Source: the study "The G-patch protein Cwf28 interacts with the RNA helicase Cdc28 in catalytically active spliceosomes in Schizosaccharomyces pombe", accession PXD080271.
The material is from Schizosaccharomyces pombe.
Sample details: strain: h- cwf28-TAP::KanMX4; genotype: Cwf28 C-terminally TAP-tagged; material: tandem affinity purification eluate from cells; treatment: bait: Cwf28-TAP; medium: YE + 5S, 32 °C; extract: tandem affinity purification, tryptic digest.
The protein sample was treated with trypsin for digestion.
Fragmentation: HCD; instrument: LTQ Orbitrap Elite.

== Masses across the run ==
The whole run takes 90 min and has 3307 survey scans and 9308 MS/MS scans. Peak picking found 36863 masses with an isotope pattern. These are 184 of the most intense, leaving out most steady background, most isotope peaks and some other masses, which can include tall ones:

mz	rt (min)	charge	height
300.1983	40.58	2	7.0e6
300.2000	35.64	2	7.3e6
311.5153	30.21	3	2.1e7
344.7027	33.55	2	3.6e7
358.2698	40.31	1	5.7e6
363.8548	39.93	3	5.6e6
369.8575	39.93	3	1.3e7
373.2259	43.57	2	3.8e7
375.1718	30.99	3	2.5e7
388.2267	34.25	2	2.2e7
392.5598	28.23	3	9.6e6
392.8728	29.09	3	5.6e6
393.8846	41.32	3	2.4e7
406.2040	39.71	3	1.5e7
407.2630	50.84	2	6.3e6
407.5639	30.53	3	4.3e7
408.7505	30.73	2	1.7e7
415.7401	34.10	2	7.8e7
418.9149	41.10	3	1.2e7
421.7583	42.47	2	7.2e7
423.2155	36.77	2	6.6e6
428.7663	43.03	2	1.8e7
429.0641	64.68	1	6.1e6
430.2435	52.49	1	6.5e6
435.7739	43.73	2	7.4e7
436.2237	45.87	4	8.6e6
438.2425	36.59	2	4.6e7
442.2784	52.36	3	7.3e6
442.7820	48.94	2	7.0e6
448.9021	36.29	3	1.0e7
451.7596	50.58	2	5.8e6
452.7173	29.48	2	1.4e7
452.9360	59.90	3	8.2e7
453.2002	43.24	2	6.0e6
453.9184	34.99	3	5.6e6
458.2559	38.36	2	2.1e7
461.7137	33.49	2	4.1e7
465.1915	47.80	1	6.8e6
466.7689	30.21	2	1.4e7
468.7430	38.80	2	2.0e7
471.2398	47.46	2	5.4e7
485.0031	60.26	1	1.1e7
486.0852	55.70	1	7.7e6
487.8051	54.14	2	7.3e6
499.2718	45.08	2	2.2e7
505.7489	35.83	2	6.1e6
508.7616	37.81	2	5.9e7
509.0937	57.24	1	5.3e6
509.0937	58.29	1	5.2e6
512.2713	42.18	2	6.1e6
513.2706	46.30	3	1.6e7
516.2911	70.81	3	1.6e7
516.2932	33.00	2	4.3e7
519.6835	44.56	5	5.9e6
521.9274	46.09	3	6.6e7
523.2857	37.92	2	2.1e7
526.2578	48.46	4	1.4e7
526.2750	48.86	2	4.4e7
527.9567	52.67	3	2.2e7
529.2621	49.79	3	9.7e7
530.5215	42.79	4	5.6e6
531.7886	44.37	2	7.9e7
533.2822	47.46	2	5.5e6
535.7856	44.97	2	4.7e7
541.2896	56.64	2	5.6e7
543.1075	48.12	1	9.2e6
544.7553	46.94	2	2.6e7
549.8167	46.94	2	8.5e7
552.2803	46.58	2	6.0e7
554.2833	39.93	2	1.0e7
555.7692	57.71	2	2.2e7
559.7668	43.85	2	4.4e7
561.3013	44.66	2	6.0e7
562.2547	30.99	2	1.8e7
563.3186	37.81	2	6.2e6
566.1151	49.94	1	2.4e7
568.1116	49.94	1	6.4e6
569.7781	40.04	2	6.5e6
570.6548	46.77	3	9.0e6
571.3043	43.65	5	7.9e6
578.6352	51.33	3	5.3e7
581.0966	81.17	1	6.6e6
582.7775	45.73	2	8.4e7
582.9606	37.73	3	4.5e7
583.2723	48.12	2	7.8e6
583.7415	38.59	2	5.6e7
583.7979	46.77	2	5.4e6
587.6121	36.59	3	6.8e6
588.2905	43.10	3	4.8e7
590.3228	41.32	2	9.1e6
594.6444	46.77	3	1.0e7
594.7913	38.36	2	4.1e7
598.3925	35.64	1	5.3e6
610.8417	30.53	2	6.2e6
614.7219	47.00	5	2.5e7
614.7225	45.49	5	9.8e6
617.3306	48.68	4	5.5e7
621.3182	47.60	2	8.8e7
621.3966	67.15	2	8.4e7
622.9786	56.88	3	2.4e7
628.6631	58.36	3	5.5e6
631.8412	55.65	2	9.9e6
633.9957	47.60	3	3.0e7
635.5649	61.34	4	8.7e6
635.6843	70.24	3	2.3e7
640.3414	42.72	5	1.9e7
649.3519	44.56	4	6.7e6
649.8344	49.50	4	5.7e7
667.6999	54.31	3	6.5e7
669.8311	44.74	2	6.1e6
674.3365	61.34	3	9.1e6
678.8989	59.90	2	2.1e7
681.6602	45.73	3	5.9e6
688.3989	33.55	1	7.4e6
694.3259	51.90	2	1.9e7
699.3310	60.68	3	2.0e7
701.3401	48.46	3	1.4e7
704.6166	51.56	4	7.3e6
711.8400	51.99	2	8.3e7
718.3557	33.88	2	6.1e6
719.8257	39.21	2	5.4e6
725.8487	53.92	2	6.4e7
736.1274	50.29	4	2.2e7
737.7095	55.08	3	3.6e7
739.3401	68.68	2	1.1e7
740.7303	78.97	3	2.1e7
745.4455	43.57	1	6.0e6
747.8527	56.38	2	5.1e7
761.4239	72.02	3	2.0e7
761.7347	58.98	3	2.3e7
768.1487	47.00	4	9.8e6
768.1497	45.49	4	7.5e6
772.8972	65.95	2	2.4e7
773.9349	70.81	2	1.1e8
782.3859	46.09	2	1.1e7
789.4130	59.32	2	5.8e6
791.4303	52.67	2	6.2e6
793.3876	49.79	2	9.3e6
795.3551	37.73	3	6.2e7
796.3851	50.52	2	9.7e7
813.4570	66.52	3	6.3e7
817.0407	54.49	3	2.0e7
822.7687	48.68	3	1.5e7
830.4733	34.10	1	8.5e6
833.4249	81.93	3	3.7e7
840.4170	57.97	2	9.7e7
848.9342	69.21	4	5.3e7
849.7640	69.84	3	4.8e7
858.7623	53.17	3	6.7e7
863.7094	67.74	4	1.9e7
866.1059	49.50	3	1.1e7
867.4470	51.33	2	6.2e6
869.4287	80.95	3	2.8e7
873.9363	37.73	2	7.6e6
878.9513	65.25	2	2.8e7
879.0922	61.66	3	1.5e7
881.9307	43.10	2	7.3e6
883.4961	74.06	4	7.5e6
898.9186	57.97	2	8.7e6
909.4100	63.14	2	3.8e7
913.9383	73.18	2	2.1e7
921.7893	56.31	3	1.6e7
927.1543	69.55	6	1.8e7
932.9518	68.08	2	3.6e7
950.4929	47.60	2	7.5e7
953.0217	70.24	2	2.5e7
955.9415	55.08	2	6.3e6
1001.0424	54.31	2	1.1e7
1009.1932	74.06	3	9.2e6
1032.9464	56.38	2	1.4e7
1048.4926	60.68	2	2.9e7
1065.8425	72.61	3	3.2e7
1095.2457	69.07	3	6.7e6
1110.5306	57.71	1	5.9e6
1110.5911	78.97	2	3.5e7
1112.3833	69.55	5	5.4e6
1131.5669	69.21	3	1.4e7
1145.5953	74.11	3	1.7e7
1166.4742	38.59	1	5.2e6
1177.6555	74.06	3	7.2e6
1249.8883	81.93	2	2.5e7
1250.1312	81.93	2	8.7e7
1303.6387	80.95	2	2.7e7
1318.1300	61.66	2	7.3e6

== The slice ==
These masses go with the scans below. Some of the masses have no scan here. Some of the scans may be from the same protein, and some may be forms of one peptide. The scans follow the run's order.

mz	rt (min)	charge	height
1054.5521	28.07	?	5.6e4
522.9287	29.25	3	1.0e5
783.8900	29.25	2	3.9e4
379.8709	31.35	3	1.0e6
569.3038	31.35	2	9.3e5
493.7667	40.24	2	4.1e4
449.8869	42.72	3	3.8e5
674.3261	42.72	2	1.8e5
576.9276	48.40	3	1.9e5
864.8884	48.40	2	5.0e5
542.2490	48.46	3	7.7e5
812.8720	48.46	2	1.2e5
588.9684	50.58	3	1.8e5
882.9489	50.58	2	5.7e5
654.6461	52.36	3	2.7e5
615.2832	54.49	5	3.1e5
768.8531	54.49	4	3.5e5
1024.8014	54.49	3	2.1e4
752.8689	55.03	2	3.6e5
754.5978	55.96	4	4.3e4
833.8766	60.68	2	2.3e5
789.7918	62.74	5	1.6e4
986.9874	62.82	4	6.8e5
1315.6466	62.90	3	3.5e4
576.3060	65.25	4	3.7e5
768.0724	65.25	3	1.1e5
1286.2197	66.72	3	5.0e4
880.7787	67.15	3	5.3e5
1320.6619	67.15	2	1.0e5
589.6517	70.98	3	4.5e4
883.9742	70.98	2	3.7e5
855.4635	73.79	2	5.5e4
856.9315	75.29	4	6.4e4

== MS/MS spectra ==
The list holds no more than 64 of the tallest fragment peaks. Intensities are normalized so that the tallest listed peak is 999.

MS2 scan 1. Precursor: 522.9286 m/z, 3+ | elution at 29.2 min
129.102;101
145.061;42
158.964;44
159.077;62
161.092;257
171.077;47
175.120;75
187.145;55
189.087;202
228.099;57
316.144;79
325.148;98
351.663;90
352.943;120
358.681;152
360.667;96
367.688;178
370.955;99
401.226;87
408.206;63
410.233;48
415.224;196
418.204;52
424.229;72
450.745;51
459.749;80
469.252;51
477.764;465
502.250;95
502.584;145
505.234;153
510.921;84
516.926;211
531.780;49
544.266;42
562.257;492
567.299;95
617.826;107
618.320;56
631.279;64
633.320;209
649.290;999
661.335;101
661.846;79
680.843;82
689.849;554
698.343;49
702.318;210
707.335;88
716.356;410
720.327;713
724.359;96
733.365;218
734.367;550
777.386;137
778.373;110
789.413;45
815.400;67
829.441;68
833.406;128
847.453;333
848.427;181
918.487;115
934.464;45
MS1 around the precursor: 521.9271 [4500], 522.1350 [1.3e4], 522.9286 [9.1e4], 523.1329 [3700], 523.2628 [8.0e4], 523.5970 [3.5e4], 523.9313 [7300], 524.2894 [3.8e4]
Peptide matches:
1. KTSGSTATLASGSQDR (very strong)
Source protein: Elongator complex protein 2 (elp2, O94533)
Peak identities: 145.061 int(SG); 159.077 int(AS); 161.092 int(TS-CO); 171.077 int(TS-H2O); 175.120 y1; 189.087 int(TS); 316.144 y6-H2O^2; 325.148 y6^2; 351.663 y7-H2O^2; 358.681 b8-H2O^2; 360.667 y7^2; 367.688 b8^2; 408.206 y8-H2O^2; 415.224 b9-H2O^2; 418.204 y3; 424.229 b9^2; 450.745 b10-H2O^2; 459.749 b10^2; 505.234 y4; 516.926 prec-H2O^3; 531.780 b12^2; 562.257 y5; 631.279 y6-H2O; 633.320 b7; 649.290 y6; 702.318 y7-H2O; 716.356 b8-H2O; 720.327 y7; 734.367 b8; 815.400 y8-H2O; 829.441 b9-H2O; 833.406 y8; 847.453 b9; 918.487 b10; 934.464 y9

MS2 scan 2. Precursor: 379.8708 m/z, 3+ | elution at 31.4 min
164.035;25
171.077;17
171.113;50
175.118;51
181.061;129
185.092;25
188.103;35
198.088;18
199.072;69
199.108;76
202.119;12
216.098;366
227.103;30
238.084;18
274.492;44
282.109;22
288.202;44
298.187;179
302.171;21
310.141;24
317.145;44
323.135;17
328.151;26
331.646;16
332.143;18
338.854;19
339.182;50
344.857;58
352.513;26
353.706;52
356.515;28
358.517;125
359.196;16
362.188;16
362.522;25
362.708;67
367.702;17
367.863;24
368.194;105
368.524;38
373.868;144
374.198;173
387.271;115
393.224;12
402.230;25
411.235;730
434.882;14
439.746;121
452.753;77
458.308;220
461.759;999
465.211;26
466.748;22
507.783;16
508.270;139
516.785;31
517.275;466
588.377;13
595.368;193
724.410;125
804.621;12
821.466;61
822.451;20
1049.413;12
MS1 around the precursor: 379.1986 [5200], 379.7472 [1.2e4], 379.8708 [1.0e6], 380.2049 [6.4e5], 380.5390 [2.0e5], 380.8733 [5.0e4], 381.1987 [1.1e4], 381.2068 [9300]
Peptide matches:
1. SQTPEHAVIR (very strong)
Source protein: Elongator complex protein 2 (elp2, O94533)
Peak identities: 171.113 int(AV); 175.118 y1; 188.103 a2; 198.088 b2-H2O; 199.072 b2-NH3; 199.108 int(TP); 216.098 b2; 227.103 int(PE); 274.492 y7^3; 288.202 y2; 298.187 y5^2; 310.141 int(TPE-H2O); 317.145 b3; 328.151 int(TPE); 331.646 b6-H2O^2; 332.143 b6-NH3^2; 353.706 y6-H2O^2; 362.708 y6^2; 373.868 prec-H2O^3; 374.198 prec-NH3^3; 387.271 y3; 402.230 y7-H2O^2; 411.235 y7^2; 452.753 y8-H2O^2; 458.308 y4; 461.759 y8^2; 465.211 int(TPEH); 516.785 y9-H2O^2; 517.275 y9-NH3^2; 595.368 y5; 724.410 y6; 821.466 y7

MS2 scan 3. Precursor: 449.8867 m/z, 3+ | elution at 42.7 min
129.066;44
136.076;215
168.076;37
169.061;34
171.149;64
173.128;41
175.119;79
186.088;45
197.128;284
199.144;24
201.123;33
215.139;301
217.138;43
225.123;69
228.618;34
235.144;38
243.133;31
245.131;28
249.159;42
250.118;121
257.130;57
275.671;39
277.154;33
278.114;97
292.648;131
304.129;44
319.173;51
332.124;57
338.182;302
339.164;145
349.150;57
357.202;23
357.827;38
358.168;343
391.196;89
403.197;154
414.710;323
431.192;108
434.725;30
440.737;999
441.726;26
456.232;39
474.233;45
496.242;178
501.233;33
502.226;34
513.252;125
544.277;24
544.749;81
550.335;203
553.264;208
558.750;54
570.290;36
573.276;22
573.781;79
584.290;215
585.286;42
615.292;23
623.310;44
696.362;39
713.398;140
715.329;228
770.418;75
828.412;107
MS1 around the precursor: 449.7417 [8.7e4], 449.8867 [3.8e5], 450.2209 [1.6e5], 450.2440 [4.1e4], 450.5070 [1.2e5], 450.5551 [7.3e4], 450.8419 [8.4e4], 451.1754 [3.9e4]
Peptide matches:
1. EINYLMAGHSGR (very strong)
Source protein: Elongator complex protein 2 (elp2, O94533)
Peak identities: 129.066 int(AG); 136.076 imm Y; 175.119 y1; 215.139 a2; 217.138 int(LM-CO); 225.123 b2-H2O; 228.618 y4^2; 243.133 b2; 245.131 int(LM); 249.159 int(YL-CO); 250.118 int(NY-CO); 257.130 y5^2; 277.154 int(YL); 278.114 int(NY); 292.648 y6^2; 319.173 y3; 339.164 b3-H2O; 358.168 y7^2; 391.196 int(INY); 414.710 y8^2; 456.232 y4; 496.242 y9^2; 502.226 b4-H2O; 513.252 y5; 544.749 y10-NH3^2; 553.264 y10^2; 584.290 y6; 715.329 y7; 828.412 y8

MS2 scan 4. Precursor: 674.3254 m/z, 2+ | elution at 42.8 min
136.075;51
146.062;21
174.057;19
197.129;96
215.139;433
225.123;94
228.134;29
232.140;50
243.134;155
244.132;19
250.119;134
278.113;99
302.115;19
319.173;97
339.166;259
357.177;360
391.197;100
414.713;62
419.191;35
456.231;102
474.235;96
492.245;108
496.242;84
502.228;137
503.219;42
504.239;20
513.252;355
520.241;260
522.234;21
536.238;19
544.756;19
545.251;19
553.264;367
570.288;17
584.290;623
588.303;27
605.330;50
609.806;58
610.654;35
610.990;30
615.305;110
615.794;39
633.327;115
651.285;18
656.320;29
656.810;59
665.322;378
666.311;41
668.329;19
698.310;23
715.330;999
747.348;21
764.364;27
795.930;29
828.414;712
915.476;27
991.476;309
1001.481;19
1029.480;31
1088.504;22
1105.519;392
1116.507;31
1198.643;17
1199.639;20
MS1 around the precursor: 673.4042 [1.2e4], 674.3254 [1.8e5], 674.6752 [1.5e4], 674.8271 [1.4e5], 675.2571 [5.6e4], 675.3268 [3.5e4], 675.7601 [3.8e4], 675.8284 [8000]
The same neutral mass as scan 3, in a different charge state and at about the same time. The peaks in common include that scan's y4, y5, y6, y7, y8, y8^2, y9^2 and y10^2.
Peptide matches:
1. EINYLMAGHSGR (very strong)
Source protein: Elongator complex protein 2 (elp2, O94533)
Peak identities: 136.075 imm Y; 215.139 a2; 225.123 b2-H2O; 228.134 int(IN); 232.140 y2; 243.134 b2; 250.119 int(NY-CO); 278.113 int(NY); 319.173 y3; 339.166 b3-H2O; 357.177 b3; 391.197 int(INY); 414.713 y8^2; 456.231 y4; 492.245 a4; 496.242 y9^2; 502.228 b4-H2O; 503.219 b4-NH3; 513.252 y5; 520.241 b4; 522.234 int(NYLM); 553.264 y10^2; 584.290 y6; 605.330 a5; 609.806 y11^2; 633.327 b5; 665.322 prec-H2O^2; 698.310 y7-NH3; 715.330 y7; 764.364 b6; 828.414 y8; 991.476 y9; 1001.481 a9; 1029.480 b9; 1088.504 y10-NH3; 1105.519 y10; 1116.507 b10

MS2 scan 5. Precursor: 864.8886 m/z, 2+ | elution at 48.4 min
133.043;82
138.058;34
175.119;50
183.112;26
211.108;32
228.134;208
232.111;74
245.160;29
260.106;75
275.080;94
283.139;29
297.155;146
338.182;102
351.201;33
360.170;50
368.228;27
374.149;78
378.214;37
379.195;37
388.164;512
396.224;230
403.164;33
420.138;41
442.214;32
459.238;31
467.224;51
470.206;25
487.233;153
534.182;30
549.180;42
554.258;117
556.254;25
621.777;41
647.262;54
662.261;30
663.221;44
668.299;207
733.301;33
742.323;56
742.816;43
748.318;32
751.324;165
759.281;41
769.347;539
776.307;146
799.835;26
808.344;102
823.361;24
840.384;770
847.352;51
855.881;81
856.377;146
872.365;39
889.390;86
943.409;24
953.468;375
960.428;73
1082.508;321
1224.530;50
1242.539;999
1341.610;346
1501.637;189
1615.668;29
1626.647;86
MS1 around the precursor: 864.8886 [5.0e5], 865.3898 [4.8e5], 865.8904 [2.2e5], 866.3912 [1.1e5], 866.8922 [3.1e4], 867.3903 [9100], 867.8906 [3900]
Peptide matches:
1. INC(+57.02)VC(+57.02)ELATNSEYR (very strong)
Source protein: Elongator complex protein 2 (elp2, O94533)
Peak identities: 133.043 imm C(cam); 175.119 y1; 211.108 b2-NH3; 228.134 b2; 232.111 int(C(+57.02)V-CO); 260.106 int(C(+57.02)V); 275.080 int(NC(+57.02)); 338.182 y2; 360.170 a3; 374.149 int(NC(+57.02)V); 388.164 b3; 403.164 int(C(+57.02)EL); 420.138 int(C(+57.02)VC(+57.02)); 459.238 a4; 467.224 y3; 470.206 b4-NH3; 487.233 b4; 534.182 int(NC(+57.02)VC(+57.02)); 549.180 int(C(+57.02)VC(+57.02)E); 554.258 y4; 621.777 y10^2; 647.262 b5; 668.299 y5; 742.323 y12-H2O^2; 742.816 y12-NH3^2; 751.324 y12^2; 759.281 b6-NH3; 769.347 y6; 776.307 b6; 799.835 y13-NH3^2; 808.344 y13^2; 823.361 y7-NH3; 840.384 y7; 855.881 prec-H2O^2; 856.377 prec-NH3^2; 872.365 b7-NH3; 889.390 b7; 943.409 b8-NH3; 953.468 y8; 960.428 b8; 1082.508 y9; 1224.530 y10-H2O; 1242.539 y10; 1341.610 y11; 1501.637 y12

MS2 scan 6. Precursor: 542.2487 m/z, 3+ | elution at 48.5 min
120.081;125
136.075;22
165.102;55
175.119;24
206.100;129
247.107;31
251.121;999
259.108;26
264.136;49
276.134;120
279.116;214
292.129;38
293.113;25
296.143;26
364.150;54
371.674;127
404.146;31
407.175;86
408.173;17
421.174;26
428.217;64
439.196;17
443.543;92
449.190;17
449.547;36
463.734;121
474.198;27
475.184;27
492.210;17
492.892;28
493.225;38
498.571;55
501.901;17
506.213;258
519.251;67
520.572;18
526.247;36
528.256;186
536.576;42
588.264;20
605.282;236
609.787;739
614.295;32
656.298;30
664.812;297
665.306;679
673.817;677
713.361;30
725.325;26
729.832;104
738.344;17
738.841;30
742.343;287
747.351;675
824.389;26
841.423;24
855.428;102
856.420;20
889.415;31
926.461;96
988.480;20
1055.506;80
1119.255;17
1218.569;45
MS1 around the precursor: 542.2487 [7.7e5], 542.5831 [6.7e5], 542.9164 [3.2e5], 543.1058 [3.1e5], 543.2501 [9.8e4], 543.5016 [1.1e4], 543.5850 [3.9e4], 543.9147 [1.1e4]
Peptide matches:
1. MFQYEALHVGC(+57.02)NR (very strong)
Source protein: Elongator complex protein 2 (elp2, O94533)
Peak identities: 120.081 imm F; 136.075 imm Y; 175.119 y1; 251.121 a2; 264.136 int(QY-CO); 276.134 int(FQ); 279.116 b2; 292.129 int(QY); 293.113 int(YE); 364.150 int(YEA); 371.674 y6^2; 407.175 b3; 421.174 int(QYE); 428.217 y7^2; 439.196 int(FQY); 449.190 y3; 449.547 y11^3; 463.734 y8^2; 492.210 int(QYEA); 498.571 y12^3; 506.213 y4; 519.251 y9-H2O^2; 528.256 y9^2; 536.576 prec-NH3^3; 605.282 y5; 609.787 y10^2; 664.812 y11-H2O^2; 665.306 y11-NH3^2; 673.817 y11^2; 738.344 y12-H2O^2; 738.841 y12-NH3^2; 742.343 y6; 747.351 y12^2; 855.428 y7; 926.461 y8; 1055.506 y9; 1218.569 y10

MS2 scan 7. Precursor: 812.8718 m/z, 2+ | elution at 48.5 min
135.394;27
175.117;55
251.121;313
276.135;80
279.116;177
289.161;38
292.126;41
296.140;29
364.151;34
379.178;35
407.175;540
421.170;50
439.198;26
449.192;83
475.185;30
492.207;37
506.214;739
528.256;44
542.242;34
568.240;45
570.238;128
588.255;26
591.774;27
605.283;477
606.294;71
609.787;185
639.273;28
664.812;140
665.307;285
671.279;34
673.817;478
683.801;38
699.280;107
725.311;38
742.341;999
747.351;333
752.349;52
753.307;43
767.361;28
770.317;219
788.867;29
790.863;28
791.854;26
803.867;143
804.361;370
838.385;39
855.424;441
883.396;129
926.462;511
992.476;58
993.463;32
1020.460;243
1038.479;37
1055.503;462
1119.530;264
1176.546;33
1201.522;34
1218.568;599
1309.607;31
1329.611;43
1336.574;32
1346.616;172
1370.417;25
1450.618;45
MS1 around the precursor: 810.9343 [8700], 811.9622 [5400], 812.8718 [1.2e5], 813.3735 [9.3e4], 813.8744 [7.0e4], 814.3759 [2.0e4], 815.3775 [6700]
Same neutral mass as scan 6, at another charge and at about the same time. Shared peaks include that scan's y7, y8, y9, y9^2, y10, y10^2, y11^2 and y12^2.
Peptide matches:
1. MFQYEALHVGC(+57.02)NR (very strong)
Source protein: Elongator complex protein 2 (elp2, O94533)
Peak identities: 175.117 y1; 251.121 a2; 276.135 int(FQ); 279.116 b2; 289.161 y2; 292.126 int(QY); 364.151 int(YEA); 379.178 a3; 407.175 b3; 421.170 int(QYE); 439.198 int(FQY); 449.192 y3; 492.207 int(QYEA); 506.214 y4; 528.256 y9^2; 542.242 a4; 568.240 int(FQYE); 570.238 b4; 588.255 y5-NH3; 605.283 y5; 609.787 y10^2; 664.812 y11-H2O^2; 665.307 y11-NH3^2; 673.817 y11^2; 699.280 b5; 725.311 y6-NH3; 742.341 y6; 747.351 y12^2; 770.317 b6; 803.867 prec-H2O^2; 804.361 prec-NH3^2; 855.424 y7; 883.396 b7; 926.462 y8; 1020.460 b8; 1038.479 y9-NH3; 1055.503 y9; 1119.530 b9; 1176.546 b10; 1218.568 y10; 1329.611 y11-NH3; 1336.574 b11; 1346.616 y11; 1450.618 b12

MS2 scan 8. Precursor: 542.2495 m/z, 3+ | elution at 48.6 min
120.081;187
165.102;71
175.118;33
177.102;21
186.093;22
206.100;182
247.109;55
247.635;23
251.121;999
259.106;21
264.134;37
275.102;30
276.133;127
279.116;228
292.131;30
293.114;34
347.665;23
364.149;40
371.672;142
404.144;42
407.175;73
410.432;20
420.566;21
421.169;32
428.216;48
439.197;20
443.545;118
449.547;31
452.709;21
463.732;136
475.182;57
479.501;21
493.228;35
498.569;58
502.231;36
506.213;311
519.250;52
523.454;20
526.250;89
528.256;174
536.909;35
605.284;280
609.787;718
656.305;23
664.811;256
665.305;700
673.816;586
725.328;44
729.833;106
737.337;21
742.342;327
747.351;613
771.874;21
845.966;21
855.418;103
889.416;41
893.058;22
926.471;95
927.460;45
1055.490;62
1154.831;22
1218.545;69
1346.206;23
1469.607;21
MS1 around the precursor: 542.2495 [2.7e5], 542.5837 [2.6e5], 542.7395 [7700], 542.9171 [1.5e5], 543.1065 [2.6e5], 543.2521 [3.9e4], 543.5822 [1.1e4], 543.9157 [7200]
Same neutral mass as scan 7, in a different charge state and at about the same time. The peaks in common include that scan's y7, y8, y9, y9^2, y10, y10^2, y11^2 and y12^2.
Peptide matches:
1. MFQYEALHVGC(+57.02)NR (very strong)
Source protein: Elongator complex protein 2 (elp2, O94533)
Peak identities: 120.081 imm F; 175.118 y1; 251.121 a2; 264.134 int(QY-CO); 275.102 int(YE-H2O); 276.133 int(FQ); 279.116 b2; 292.131 int(QY); 293.114 int(YE); 364.149 int(YEA); 371.672 y6^2; 407.175 b3; 421.169 int(QYE); 428.216 y7^2; 439.197 int(FQY); 449.547 y11^3; 463.732 y8^2; 498.569 y12^3; 502.231 b8-NH3^2; 506.213 y4; 519.250 y9-H2O^2; 528.256 y9^2; 605.284 y5; 609.787 y10^2; 664.811 y11-H2O^2; 665.305 y11-NH3^2; 673.816 y11^2; 725.328 y6-NH3; 742.342 y6; 747.351 y12^2; 855.418 y7; 926.471 y8; 1055.490 y9; 1218.545 y10

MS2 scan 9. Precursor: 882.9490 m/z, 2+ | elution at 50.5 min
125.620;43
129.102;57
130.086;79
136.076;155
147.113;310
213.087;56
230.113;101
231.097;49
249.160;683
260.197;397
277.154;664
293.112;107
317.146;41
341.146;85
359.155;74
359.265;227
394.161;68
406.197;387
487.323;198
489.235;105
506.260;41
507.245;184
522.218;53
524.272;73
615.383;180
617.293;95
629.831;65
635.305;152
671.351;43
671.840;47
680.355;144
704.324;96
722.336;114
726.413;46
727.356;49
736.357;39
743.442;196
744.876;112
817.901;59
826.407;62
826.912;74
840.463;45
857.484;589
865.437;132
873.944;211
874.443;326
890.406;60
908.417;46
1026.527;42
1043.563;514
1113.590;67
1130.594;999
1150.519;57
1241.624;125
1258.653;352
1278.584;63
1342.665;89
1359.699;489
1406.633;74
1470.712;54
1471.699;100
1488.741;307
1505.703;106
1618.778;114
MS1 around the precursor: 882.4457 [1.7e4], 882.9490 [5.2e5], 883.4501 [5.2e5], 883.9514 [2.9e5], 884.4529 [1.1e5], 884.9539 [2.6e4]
Peptide matches:
1. LYETQSWNQQQVLK (very strong)
Source protein: Elongator complex protein 2 (elp2, O94533)
Peak identities: 129.102 y1-H2O; 130.086 y1-NH3; 136.076 imm Y; 147.113 y1; 213.087 int(ET-H2O); 230.113 int(TQ); 231.097 int(ET); 249.160 a2; 260.197 y2; 277.154 b2; 293.112 int(YE); 317.146 int(TQS); 341.146 int(ETQ-H2O); 359.155 int(ETQ); 359.265 y3; 394.161 int(YET); 406.197 b3; 487.323 y4; 489.235 b4-H2O; 507.245 b4; 522.218 int(YETQ); 615.383 y5; 617.293 b5-H2O; 629.831 y10^2; 635.305 b5; 671.351 y11-H2O^2; 671.840 y11-NH3^2; 680.355 y11^2; 704.324 b6-H2O; 722.336 b6; 726.413 y6-NH3; 736.357 y12-NH3^2; 743.442 y6; 744.876 y12^2; 817.901 y13-NH3^2; 826.407 y13^2; 826.912 y13^2 M+1; 840.463 y7-NH3; 857.484 y7; 873.944 prec-H2O^2; 874.443 prec-NH3^2; 890.406 b7-H2O; 908.417 b7; 1043.563 y8; 1130.594 y9; 1150.519 b9; 1241.624 y10-NH3; 1258.653 y10; 1278.584 b10; 1342.665 y11-NH3; 1359.699 y11; 1406.633 b11; 1488.741 y12; 1505.703 b12; 1618.778 b13

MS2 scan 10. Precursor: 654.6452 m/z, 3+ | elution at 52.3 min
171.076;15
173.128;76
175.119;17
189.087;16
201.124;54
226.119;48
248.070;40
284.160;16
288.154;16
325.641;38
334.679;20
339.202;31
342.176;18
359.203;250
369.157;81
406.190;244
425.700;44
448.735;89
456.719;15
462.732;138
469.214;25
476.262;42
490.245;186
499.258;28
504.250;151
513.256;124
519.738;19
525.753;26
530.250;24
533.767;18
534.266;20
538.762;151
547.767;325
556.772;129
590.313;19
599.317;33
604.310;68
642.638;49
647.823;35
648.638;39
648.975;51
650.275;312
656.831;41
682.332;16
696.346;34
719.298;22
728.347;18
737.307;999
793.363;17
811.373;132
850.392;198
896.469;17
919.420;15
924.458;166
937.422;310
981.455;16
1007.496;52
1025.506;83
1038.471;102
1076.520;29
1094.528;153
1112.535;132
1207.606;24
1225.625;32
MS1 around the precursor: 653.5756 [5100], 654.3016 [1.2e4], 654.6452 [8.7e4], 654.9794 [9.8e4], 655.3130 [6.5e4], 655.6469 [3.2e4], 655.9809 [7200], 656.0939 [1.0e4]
Peptide matches:
1. PQIHGYDLTSISC(+57.02)MPSR (very strong)
Source protein: Elongator complex protein 2 (elp2, O94533)
Peak identities: 171.076 int(TS-H2O); 173.128 int(SI-CO); 175.119 y1; 189.087 int(TS); 201.124 int(SI); 226.119 b2; 248.070 int(SC(+57.02)); 288.154 int(SIS); 325.641 y5^2; 339.202 b3; 342.176 y3-NH3; 359.203 y3; 369.157 y6^2; 406.190 b7^2; 425.700 y7^2; 462.732 b8^2; 469.214 y8^2; 476.262 b4; 490.245 y4; 504.250 b9-H2O^2; 513.256 b9^2; 519.738 y9^2; 547.767 b10-H2O^2; 556.772 b10^2; 604.310 b11-H2O^2; 647.823 b12-H2O^2; 648.638 prec-H2O^3; 648.975 prec-NH3^3; 650.275 y5; 656.831 b12^2; 696.346 b6; 719.298 y6-H2O; 737.307 y6; 793.363 b7-H2O; 811.373 b7; 850.392 y7; 919.420 y8-H2O; 924.458 b8; 937.422 y8; 1007.496 b9-H2O; 1025.506 b9; 1038.471 y9; 1094.528 b10-H2O; 1112.535 b10; 1207.606 b11-H2O; 1225.625 b11

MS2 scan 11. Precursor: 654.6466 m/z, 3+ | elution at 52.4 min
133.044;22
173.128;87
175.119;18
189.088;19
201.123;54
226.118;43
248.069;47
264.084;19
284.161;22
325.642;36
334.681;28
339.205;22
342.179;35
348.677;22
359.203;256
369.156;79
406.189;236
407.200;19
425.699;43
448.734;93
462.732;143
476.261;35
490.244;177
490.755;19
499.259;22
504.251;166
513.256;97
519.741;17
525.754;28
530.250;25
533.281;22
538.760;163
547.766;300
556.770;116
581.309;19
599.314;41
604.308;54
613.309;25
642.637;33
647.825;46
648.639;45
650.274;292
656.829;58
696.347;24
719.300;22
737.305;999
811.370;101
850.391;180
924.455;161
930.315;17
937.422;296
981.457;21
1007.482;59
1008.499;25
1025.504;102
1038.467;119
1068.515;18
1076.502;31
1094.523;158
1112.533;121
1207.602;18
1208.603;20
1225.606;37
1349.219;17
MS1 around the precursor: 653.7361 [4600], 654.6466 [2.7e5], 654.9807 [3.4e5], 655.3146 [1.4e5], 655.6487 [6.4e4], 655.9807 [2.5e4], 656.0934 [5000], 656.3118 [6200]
The same precursor as scan 10 and at about the same time. Shared peaks include scan 10's y5^2, y6, y6^2, y7, y7^2, y8, y9 and y9^2.
Peptide matches:
1. PQIHGYDLTSISC(+57.02)MPSR (very strong)
Source protein: Elongator complex protein 2 (elp2, O94533)
Peak identities: 133.044 imm C(cam); 173.128 int(SI-CO); 175.119 y1; 189.088 int(TS); 201.123 int(SI); 226.118 b2; 248.069 int(SC(+57.02)); 325.642 y5^2; 339.205 b3; 342.179 y3-NH3; 348.677 b6^2; 359.203 y3; 369.156 y6^2; 406.189 b7^2; 425.699 y7^2; 462.732 b8^2; 476.261 b4; 490.244 y4; 504.251 b9-H2O^2; 513.256 b9^2; 519.741 y9^2; 533.281 b5; 547.766 b10-H2O^2; 556.770 b10^2; 604.308 b11-H2O^2; 613.309 b11^2; 647.825 b12-H2O^2; 648.639 prec-H2O^3; 650.274 y5; 656.829 b12^2; 696.347 b6; 719.300 y6-H2O; 737.305 y6; 811.370 b7; 850.391 y7; 924.455 b8; 937.422 y8; 981.457 prec^2; 1025.504 b9; 1038.467 y9; 1094.523 b10-H2O; 1112.533 b10; 1207.602 b11-H2O; 1208.603 b11-NH3

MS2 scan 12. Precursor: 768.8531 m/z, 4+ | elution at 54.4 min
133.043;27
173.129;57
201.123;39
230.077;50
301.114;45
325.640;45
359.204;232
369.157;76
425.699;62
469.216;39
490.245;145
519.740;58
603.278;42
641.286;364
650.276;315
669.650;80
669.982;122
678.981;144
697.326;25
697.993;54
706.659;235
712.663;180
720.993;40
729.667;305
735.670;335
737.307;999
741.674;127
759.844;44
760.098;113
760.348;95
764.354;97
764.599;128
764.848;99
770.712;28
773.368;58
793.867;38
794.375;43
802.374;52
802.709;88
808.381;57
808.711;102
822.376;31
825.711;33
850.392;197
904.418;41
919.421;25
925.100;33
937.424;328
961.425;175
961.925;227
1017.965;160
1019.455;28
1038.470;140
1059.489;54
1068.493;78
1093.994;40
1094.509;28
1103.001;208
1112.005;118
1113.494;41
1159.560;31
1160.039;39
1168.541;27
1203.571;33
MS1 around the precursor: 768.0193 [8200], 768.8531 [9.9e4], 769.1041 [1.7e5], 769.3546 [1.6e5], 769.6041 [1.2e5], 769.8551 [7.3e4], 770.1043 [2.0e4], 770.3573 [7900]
Relative to scan 11, this peptide measures about 1110.47 Da heavier. The peaks in common include scan 11's y5^2, y6, y6^2, y7, y7^2, y8, y9 and y9^2. Shifted by that mass, divided by the ion's charge: that scan's b7^2 to 961.425 (b16^2 here), b8^2 to 1017.965 (b17^2 here), b9^2 to 1068.493 (b18^2 here), b10^2 to 1112.005 (b19^2 here), b11^2 to 1168.541 (b20^2 here).
Peptide matches:
1. DNAWHEMARPQIHGYDLTSISC(+57.02)MPSR (strong)
Source protein: Elongator complex protein 2 (elp2, O94533)
Peak identities: 133.043 imm C(cam); 173.129 int(SI-CO); 201.123 int(SI); 230.077 b2; 301.114 b3; 325.640 y5^2; 359.204 y3; 369.157 y6^2; 425.699 y7^2; 469.216 y8^2; 490.245 y4; 519.740 y9^2; 641.286 b16^3; 650.276 y5; 678.981 b17^3; 712.663 b18^3; 737.307 y6; 741.674 b19^3; 764.354 prec-H2O^4; 764.599 prec-NH3^4; 764.848 prec-NH3^4 M+1; 793.867 b13^2; 794.375 b13^2 M+1; 808.381 b21^3; 808.711 b21^3 M+1; 822.376 b14^2; 850.392 y7; 919.421 y8-H2O; 937.424 y8; 961.425 b16^2; 961.925 b16^2 M+1; 1017.965 b17^2; 1038.470 y9; 1059.489 b18-H2O^2; 1068.493 b18^2; 1103.001 b19-H2O^2; 1112.005 b19^2; 1160.039 b20-NH3^2; 1168.541 b20^2

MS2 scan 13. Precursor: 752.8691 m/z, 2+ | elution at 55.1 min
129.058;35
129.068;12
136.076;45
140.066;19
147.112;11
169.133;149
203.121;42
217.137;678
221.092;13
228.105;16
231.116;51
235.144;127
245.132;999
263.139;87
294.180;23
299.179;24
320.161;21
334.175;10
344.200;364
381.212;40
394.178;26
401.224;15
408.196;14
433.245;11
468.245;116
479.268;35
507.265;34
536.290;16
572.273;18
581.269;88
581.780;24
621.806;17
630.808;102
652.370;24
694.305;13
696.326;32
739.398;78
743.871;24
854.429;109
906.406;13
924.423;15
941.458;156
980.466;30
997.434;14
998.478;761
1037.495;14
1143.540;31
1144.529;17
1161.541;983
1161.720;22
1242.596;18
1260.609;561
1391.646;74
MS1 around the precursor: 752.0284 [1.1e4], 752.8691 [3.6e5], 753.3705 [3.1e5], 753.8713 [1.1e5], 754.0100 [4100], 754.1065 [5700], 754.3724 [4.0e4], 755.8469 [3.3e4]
Peptide matches:
1. IMVYGSDSAISSFK (very strong)
Source protein: Elongator complex protein 2 (elp2, O94533)
Peak identities: 136.076 imm Y; 147.112 y1; 203.121 int(MV-CO); 217.137 a2; 221.092 int(YG); 231.116 int(MV); 235.144 int(VY-CO); 245.132 b2; 263.139 int(VY); 294.180 y2; 320.161 int(VYG); 344.200 b3; 381.212 y3; 394.178 int(MVY); 468.245 y4; 479.268 a4; 507.265 b4; 572.273 y11-H2O^2; 581.269 y11^2; 621.806 y12-H2O^2; 630.808 y12^2; 652.370 y6; 696.326 y13^2; 739.398 y7; 743.871 prec-H2O^2; 854.429 y8; 906.406 b9-H2O; 941.458 y9; 980.466 y10-H2O; 998.478 y10; 1037.495 b10; 1143.540 y11-H2O; 1161.541 y11; 1242.596 y12-H2O; 1260.609 y12; 1391.646 y13

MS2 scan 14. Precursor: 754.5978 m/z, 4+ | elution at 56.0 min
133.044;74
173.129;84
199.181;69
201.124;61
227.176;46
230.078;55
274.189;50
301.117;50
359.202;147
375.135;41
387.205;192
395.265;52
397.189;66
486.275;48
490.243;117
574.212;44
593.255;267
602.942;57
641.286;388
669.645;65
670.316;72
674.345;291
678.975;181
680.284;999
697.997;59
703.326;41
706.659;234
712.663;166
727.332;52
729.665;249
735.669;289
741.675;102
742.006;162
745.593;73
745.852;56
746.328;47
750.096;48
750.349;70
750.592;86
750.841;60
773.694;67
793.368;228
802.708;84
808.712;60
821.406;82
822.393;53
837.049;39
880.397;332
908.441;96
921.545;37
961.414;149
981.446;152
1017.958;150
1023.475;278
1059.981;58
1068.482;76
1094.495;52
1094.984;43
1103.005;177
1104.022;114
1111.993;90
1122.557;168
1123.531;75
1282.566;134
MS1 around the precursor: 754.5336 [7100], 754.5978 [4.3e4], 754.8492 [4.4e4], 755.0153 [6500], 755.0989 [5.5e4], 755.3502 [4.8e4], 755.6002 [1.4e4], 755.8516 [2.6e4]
Compared with scan 12, the neutral mass is about 57.02 Da lighter. Recurring here: scan 12's b17^2, b17^3, b18^2, b18^3, b19^2, b19^3, y3 and y4. Shifted by that mass, divided by the ion's charge: scan 12's y5 to 593.255, y6 to 680.284, y7 to 793.368, y7^2 to 397.189, y8 to 880.397.
Peptide matches:
1. DNAWHEMARPQIHGYDLTSISCMPSR (strong)
Source protein: Elongator complex protein 2 (elp2, O94533)
Peak identities: 173.129 int(SI-CO); 201.124 int(SI); 230.078 b2; 301.117 b3; 359.202 y3; 397.189 y7^2; 490.243 y4; 593.255 y5; 602.942 b15^3; 641.286 b16^3; 678.975 b17^3; 680.284 y6; 712.663 b18^3; 741.675 b19^3; 742.006 b19^3 M+1; 750.096 prec-H2O^4; 750.349 prec-NH3^4; 793.368 y7; 822.393 b14^2; 880.397 y8; 961.414 b16^2; 981.446 y9; 1017.958 b17^2; 1059.981 b18-NH3^2; 1068.482 b18^2; 1103.005 b19-H2O^2; 1111.993 b19^2; 1123.531 y20-NH3^2

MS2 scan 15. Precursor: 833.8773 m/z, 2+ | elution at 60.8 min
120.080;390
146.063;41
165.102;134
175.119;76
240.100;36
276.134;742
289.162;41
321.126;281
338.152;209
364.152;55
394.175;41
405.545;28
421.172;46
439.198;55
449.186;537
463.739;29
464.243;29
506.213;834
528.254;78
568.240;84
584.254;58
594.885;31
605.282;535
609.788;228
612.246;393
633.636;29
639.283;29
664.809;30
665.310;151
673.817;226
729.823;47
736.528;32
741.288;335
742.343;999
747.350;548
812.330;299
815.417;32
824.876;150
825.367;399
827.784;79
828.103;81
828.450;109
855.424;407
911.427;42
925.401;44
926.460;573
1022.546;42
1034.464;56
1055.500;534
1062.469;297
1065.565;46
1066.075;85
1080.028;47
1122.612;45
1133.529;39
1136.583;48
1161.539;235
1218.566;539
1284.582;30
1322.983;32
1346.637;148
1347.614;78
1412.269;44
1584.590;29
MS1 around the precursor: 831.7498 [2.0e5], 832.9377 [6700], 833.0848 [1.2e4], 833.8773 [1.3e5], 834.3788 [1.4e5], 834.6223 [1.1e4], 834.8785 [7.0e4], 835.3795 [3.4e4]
Relative to scan 7, this peptide measures about 42.01 Da heavier. Shared peaks include scan 7's y6, y7, y8, y9, y9^2, y11, y11^2 and y12^2. Shifted by that mass: scan 7's b2 to 321.126, b3 to 449.186, b4 to 612.246, b5 to 741.288, b6 to 812.330.
Peptide matches:
1. (+42.01)-MFQYEALHVGC(+57.02)NR (very strong)
Source protein: Elongator complex protein 2 (elp2, O94533)
Peak identities: 120.080 imm F; 146.063 a1; 175.119 y1; 276.134 int(FQ); 289.162 y2; 321.126 b2; 364.152 int(YEA); 421.172 int(QYE); 439.198 int(FQY); 449.186 b3; 463.739 y8^2; 464.243 y8^2 M+1; 506.213 y4; 528.254 y9^2; 568.240 int(FQYE); 584.254 a4; 605.282 y5; 609.788 b10^2; 612.246 b4; 664.809 y11-H2O^2; 665.310 y11-NH3^2; 673.817 y11^2; 741.288 b5; 742.343 y6; 747.350 y12^2; 812.330 b6; 824.876 prec-H2O^2; 825.367 prec-NH3^2; 855.424 y7; 925.401 b7; 926.460 y8; 1055.500 y9; 1062.469 b8; 1161.539 b9; 1218.566 b10; 1346.637 y11

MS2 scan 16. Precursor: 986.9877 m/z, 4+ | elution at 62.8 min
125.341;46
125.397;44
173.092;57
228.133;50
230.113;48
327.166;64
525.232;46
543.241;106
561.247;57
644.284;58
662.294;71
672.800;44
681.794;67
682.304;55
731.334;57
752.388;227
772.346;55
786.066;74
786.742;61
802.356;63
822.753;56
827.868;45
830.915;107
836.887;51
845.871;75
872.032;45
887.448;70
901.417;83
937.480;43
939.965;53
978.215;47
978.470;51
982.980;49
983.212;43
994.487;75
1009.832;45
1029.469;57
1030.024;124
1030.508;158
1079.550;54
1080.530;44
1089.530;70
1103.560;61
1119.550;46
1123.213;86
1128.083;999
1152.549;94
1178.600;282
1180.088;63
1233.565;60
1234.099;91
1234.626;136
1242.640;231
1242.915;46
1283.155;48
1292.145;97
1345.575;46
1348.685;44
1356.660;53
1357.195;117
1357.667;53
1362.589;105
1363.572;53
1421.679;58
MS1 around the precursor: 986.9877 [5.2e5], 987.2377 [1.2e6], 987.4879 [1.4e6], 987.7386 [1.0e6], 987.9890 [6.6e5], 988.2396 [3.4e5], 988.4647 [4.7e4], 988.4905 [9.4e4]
Peptide matches:
1. ATTASETGTVNAEEVQTPVADVIGSLNHPPFEEHLQR (strong)
Source protein: Elongator complex protein 2 (elp2, O94533)
Peak identities: 173.092 b2; 228.133 int(VQ); 230.113 int(QT); 327.166 b4-H2O; 543.241 b6-H2O; 561.247 b6; 644.284 b7-H2O; 662.294 b7; 752.388 y20^3; 786.066 y21^3; 802.356 b9-H2O; 830.915 y14^2; 887.448 y15^2; 901.417 b10-H2O; 994.487 y17^2; 1030.024 y18^2; 1079.550 y19^2; 1119.550 y20-NH3^2; 1128.083 y20^2; 1178.600 y21^2; 1233.565 b13; 1234.099 y22-NH3^2; 1242.640 y22^2; 1283.155 y23-H2O^2; 1292.145 y23^2; 1345.575 b14-NH3; 1356.660 y24^2; 1362.589 b14

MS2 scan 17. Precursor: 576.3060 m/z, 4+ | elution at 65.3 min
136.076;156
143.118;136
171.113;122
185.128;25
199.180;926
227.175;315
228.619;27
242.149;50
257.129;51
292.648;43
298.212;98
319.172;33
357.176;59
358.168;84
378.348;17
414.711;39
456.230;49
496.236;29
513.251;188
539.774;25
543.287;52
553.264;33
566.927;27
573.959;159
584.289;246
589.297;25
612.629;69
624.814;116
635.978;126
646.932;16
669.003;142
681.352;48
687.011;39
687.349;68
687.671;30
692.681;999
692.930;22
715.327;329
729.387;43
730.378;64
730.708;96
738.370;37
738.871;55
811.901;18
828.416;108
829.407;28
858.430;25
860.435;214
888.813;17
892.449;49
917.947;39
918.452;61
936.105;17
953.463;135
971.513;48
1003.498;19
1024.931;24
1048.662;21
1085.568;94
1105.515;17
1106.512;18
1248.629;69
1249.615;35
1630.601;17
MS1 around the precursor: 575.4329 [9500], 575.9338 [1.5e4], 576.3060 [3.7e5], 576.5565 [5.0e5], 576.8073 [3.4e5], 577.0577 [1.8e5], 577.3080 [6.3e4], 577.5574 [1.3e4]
Against scan 3, the neutral mass is about 954.56 Da heavier. Recurring here: that scan's y6, y6^2, y7, y7^2, y8, y8^2, y9^2 and y10^2.
Peptide matches:
1. LIAVADPFKEINYLMAGHSGR (very strong)
Source protein: Elongator complex protein 2 (elp2, O94533)
Peak identities: 136.076 imm Y; 143.118 int(AV-CO); 171.113 int(AV); 185.128 int(IA); 199.180 a2; 227.175 b2; 228.619 y4^2; 242.149 int(AVA); 257.129 y5^2; 292.648 y6^2; 298.212 b3; 319.172 y3; 357.176 int(EIN); 358.168 y7^2; 414.711 y8^2; 456.230 y4; 496.236 y9^2; 513.251 y5; 553.264 y10^2; 573.959 y15^3; 584.289 y6; 635.978 y17^3; 669.003 y18^3; 692.681 y19^3; 715.327 y7; 729.387 b13-NH3^2; 730.378 y20^3; 730.708 y20^3 M+1; 738.370 y13^2; 738.871 y13^2 M+1; 811.901 y14^2; 828.416 y8; 860.435 y15^2; 917.947 y16^2; 918.452 y16^2 M+1; 953.463 y17^2; 1105.515 y10; 1106.512 y10 M+1

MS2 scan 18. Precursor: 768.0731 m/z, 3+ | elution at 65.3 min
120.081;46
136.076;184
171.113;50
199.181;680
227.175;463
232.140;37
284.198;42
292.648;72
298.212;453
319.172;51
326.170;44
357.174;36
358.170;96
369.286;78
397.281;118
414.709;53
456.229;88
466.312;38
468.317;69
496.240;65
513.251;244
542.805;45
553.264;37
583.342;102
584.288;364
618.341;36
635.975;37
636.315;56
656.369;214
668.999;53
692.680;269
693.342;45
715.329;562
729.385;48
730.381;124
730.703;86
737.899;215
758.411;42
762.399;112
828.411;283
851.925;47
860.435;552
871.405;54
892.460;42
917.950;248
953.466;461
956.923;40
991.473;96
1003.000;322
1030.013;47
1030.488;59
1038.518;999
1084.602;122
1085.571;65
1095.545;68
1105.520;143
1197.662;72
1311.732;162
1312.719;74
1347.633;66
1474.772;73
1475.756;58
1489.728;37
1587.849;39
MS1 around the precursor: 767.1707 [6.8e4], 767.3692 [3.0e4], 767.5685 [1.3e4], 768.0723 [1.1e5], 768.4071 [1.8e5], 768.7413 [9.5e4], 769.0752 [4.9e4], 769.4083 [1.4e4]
The same neutral mass as scan 17, at another charge and at about the same time. The peaks in common include scan 17's y9^2, y10, y10^2, y15^2, y16^2, y17^2, y18^3 and y19^3.
Peptide matches:
1. LIAVADPFKEINYLMAGHSGR (very strong)
Source protein: Elongator complex protein 2 (elp2, O94533)
Peak identities: 120.081 imm F; 136.076 imm Y; 171.113 int(AV); 199.181 a2; 227.175 b2; 232.140 y2; 284.198 int(IAV); 292.648 y6^2; 298.212 b3; 319.172 y3; 357.174 int(EIN); 358.170 y7^2; 369.286 a4; 397.281 b4; 414.709 y8^2; 456.229 y4; 468.317 b5; 496.240 y9^2; 513.251 y5; 542.805 b10^2; 553.264 y10^2; 583.342 b6; 584.288 y6; 656.369 b12^2; 668.999 y18^3; 692.680 y19^3; 715.329 y7; 729.385 b13-NH3^2; 737.899 b13^2; 762.399 prec-NH3^3; 828.411 y8; 851.925 y15-NH3^2; 860.435 y15^2; 917.950 y16^2; 953.466 y17^2; 991.473 y9; 1003.000 y18^2; 1030.013 y19-NH3^2; 1038.518 y19^2; 1084.602 b10; 1105.520 y10; 1311.732 b12; 1347.633 y12; 1475.756 y13

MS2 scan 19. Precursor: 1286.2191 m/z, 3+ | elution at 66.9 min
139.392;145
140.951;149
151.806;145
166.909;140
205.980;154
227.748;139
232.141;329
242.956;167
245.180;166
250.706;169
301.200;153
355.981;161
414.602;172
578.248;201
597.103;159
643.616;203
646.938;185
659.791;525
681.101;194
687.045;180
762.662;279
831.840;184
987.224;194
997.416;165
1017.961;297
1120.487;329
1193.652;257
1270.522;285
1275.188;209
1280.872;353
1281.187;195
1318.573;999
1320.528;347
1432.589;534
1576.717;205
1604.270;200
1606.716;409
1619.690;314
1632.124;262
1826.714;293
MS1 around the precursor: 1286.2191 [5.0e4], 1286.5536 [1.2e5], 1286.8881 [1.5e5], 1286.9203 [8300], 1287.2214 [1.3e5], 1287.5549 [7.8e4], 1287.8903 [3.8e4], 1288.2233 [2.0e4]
Peptide matches:
1. MGEMASSHGSTTATGSAGGFWGGLWNPNGNC(+57.02)VVC(+57.02)WGR (weak)
Source protein: Elongator complex protein 2 (elp2, O94533), if the peptide is right
Peak identities: 232.141 y2; 578.248 y4; 659.791 y11^2; 997.416 b21-H2O^2; 1318.573 y11

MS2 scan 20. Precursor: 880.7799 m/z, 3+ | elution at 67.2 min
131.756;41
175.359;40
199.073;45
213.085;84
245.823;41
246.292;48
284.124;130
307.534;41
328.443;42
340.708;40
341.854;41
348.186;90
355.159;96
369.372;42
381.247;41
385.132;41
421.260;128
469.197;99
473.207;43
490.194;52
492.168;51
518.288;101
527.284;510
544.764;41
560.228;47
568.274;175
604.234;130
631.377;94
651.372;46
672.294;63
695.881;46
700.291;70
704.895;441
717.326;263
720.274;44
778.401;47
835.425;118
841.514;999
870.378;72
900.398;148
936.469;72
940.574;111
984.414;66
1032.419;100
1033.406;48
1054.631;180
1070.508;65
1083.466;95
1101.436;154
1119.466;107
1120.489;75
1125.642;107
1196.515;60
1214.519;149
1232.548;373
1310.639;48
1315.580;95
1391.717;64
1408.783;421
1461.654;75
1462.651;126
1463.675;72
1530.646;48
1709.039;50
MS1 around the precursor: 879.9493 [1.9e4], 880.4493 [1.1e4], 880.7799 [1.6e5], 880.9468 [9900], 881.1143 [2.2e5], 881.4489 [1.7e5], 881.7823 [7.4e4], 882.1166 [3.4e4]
Peptide matches:
1. LC(+57.02)DTNIGEESLPDAANVPLLGLSNK (very strong)
Source protein: Elongator complex protein 2 (elp2, O94533)
Peak identities: 213.085 int(PD); 284.124 int(PDA); 348.186 y3; 355.159 int(PDAA); 381.247 int(PLLG); 421.260 y8^2; 490.194 b4; 518.288 y5; 568.274 int(PDAANV); 604.234 b5; 631.377 y6; 695.881 y14-H2O^2; 700.291 b6-NH3; 704.895 y14^2; 717.326 b6; 841.514 y8; 940.574 y9; 1032.419 b9; 1054.631 y10; 1101.436 b10-H2O; 1119.466 b10; 1125.642 y11; 1214.519 b11-H2O; 1232.548 b11; 1408.783 y14

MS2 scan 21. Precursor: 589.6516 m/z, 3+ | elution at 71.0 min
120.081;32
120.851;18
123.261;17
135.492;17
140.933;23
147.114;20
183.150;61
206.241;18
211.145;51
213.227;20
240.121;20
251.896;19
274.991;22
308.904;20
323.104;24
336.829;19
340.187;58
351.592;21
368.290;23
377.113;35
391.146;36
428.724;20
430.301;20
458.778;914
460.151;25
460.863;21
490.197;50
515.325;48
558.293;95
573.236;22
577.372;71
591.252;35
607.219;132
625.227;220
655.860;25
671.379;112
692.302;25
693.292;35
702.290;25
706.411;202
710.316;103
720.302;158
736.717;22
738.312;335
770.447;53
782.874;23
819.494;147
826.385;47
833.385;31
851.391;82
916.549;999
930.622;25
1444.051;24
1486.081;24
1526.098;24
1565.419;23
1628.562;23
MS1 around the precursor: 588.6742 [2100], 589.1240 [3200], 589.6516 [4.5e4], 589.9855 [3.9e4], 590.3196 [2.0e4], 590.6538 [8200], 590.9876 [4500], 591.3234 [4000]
Peptide matches:
1. FTC(+57.02)SEIIPLEFAIVK (very strong)
Source protein: Elongator complex protein 2 (elp2, O94533)
Peak identities: 120.081 imm F; 147.114 y1; 183.150 int(IP-CO); 211.145 int(IP); 340.187 int(PLE); 377.113 int(C(+57.02)SE); 391.146 b3-H2O; 430.301 y4; 458.778 y8^2; 490.197 int(C(+57.02)SEI); 515.325 y9^2; 558.293 int(PLEFA); 577.372 y5; 607.219 b5-H2O; 625.227 b5; 671.379 y12-NH3^2; 706.411 y6; 710.316 a6; 720.302 b6-H2O; 738.312 b6; 819.494 y7; 833.385 b7-H2O; 851.391 b7; 916.549 y8

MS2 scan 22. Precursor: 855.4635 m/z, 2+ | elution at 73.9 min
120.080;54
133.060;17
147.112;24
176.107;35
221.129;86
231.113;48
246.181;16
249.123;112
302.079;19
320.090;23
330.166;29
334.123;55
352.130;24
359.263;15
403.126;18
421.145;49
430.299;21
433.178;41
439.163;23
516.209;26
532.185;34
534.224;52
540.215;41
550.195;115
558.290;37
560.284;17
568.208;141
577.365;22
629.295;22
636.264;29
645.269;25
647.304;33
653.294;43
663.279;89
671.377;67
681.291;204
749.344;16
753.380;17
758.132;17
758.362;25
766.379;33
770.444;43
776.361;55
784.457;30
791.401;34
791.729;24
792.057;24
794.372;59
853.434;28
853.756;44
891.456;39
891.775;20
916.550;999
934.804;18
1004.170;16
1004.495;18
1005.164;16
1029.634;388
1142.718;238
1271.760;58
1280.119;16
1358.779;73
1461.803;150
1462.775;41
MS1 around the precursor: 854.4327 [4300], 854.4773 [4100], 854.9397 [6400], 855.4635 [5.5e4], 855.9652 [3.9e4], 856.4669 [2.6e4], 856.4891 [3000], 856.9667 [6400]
Against scan 21, this peptide measures about 57.02 Da lighter. The peaks in common include that scan's y1, y4, y5 and y8. Moved by the same mass: that scan's b5 to 568.208, b6 to 681.291, b7 to 794.372.
Peptide matches:
1. FTCSEIIPLEFAIVK (very strong)
Source protein: Elongator complex protein 2 (elp2, O94533)
Peak identities: 120.080 imm F; 147.112 y1; 221.129 a2; 231.113 b2-H2O; 246.181 y2; 249.123 b2; 302.079 int(CSE-H2O); 320.090 int(CSE); 330.166 int(SEI); 334.123 b3-H2O; 352.130 b3; 359.263 y3; 430.299 y4; 439.163 b4; 540.215 a5; 550.195 b5-H2O; 558.290 int(PLEFA); 568.208 b5; 577.365 y5; 653.294 a6; 663.279 b6-H2O; 671.377 y12-NH3^2; 681.291 b6; 766.379 a7; 776.361 b7-H2O; 794.372 b7; 916.550 y8; 1004.495 b9; 1029.634 y9; 1142.718 y10; 1271.760 y11; 1358.779 y12; 1461.803 y13

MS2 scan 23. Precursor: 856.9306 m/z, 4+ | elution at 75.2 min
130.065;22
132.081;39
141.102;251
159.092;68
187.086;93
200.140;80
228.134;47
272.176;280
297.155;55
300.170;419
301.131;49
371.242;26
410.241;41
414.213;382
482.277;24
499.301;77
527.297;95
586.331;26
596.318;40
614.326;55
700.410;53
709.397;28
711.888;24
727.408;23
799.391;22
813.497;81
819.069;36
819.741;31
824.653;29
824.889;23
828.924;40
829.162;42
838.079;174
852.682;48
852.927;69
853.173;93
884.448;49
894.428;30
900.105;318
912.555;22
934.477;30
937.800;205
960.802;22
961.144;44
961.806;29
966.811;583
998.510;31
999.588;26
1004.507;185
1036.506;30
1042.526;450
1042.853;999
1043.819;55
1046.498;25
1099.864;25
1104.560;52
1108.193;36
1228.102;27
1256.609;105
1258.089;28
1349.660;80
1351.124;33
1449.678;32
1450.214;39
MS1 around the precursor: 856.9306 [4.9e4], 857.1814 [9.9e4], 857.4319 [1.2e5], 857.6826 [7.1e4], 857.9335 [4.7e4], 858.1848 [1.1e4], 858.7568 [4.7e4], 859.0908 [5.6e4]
Peptide matches:
1. LWNISLWGSEDEKVSEEFFESVLSNKPVR (very strong)
Source protein: Elongator complex protein 2 (elp2, O94533)
Peak identities: 159.092 imm W; 200.140 int(NI-CO); 228.134 int(NI); 272.176 a2; 300.170 b2; 301.131 int(WN); 371.242 y3; 414.213 b3; 499.301 a4; 527.297 b4; 586.331 a5; 596.318 b5-H2O; 614.326 b5; 700.410 y6; 709.397 b6-H2O; 711.888 y12^2; 727.408 b6; 813.497 y7; 819.069 y21^3; 838.079 y22^3; 852.682 prec-NH3^4; 852.927 prec-NH3^4 M+1; 853.173 prec-NH3^4 M+2; 884.448 y15^2; 900.105 y23^3; 912.555 y8; 937.800 y24^3; 966.811 y25^3; 999.588 y9; 1004.507 y26^3; 1042.526 y27^3; 1042.853 y27^3 M+1; 1104.560 y28^3; 1228.102 y21^2; 1256.609 y22^2; 1349.660 y23^2

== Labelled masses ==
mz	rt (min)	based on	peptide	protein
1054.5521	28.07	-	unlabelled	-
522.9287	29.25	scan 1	KTSGSTATLASGSQDR	elp2
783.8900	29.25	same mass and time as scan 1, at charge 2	KTSGSTATLASGSQDR	elp2
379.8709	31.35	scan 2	SQTPEHAVIR	elp2
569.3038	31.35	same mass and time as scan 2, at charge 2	SQTPEHAVIR	elp2
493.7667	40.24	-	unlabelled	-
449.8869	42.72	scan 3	EINYLMAGHSGR	elp2
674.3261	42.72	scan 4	EINYLMAGHSGR	elp2
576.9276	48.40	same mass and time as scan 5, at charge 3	INC(+57.02)VC(+57.02)ELATNSEYR	elp2
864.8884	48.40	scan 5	INC(+57.02)VC(+57.02)ELATNSEYR	elp2
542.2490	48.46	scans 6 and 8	MFQYEALHVGC(+57.02)NR	elp2
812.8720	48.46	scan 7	MFQYEALHVGC(+57.02)NR	elp2
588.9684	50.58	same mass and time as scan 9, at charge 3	LYETQSWNQQQVLK	elp2
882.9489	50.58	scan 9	LYETQSWNQQQVLK	elp2
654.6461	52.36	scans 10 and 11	PQIHGYDLTSISC(+57.02)MPSR	elp2
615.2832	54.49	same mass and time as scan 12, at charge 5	DNAWHEMARPQIHGYDLTSISC(+57.02)MPSR	elp2
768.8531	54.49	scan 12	DNAWHEMARPQIHGYDLTSISC(+57.02)MPSR	elp2
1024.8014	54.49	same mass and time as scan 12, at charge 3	DNAWHEMARPQIHGYDLTSISC(+57.02)MPSR	elp2
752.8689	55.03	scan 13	IMVYGSDSAISSFK	elp2
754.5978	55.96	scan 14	DNAWHEMARPQIHGYDLTSISCMPSR	elp2
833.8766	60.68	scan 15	(+42.01)-MFQYEALHVGC(+57.02)NR	elp2
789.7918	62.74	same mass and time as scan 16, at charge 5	ATTASETGTVNAEEVQTPVADVIGSLNHPPFEEHLQR	elp2
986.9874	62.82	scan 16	ATTASETGTVNAEEVQTPVADVIGSLNHPPFEEHLQR	elp2
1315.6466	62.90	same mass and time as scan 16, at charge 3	ATTASETGTVNAEEVQTPVADVIGSLNHPPFEEHLQR	elp2
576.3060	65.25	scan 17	LIAVADPFKEINYLMAGHSGR	elp2
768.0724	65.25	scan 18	LIAVADPFKEINYLMAGHSGR	elp2
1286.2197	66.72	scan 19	MGEMASSHGSTTATGSAGGFWGGLWNPNGNC(+57.02)VVC(+57.02)WGR (uncertain)	elp2, if the peptide is right
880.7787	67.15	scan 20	LC(+57.02)DTNIGEESLPDAANVPLLGLSNK	elp2
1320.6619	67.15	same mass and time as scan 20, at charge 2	LC(+57.02)DTNIGEESLPDAANVPLLGLSNK	elp2
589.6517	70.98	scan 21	FTC(+57.02)SEIIPLEFAIVK	elp2
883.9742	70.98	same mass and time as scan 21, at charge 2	FTC(+57.02)SEIIPLEFAIVK	elp2
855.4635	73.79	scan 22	FTCSEIIPLEFAIVK	elp2
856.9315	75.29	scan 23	LWNISLWGSEDEKVSEEFFESVLSNKPVR	elp2

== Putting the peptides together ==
- Scans 1, 2, 3, 4, 5, 6, 7, 8, 9, 10, 11, 12, 13, 14, 15, 16, 17, 18, 20, 21, 22 and 23: 14 peptides of Elongator complex protein 2 (elp2, O94533). These scans cover residues 1-13, 33-67, 139-153, 169-182, 201-216, 220-248, 403-428, 456-517 and 552-575 of its 760 residues. Scan 19 may belong here too.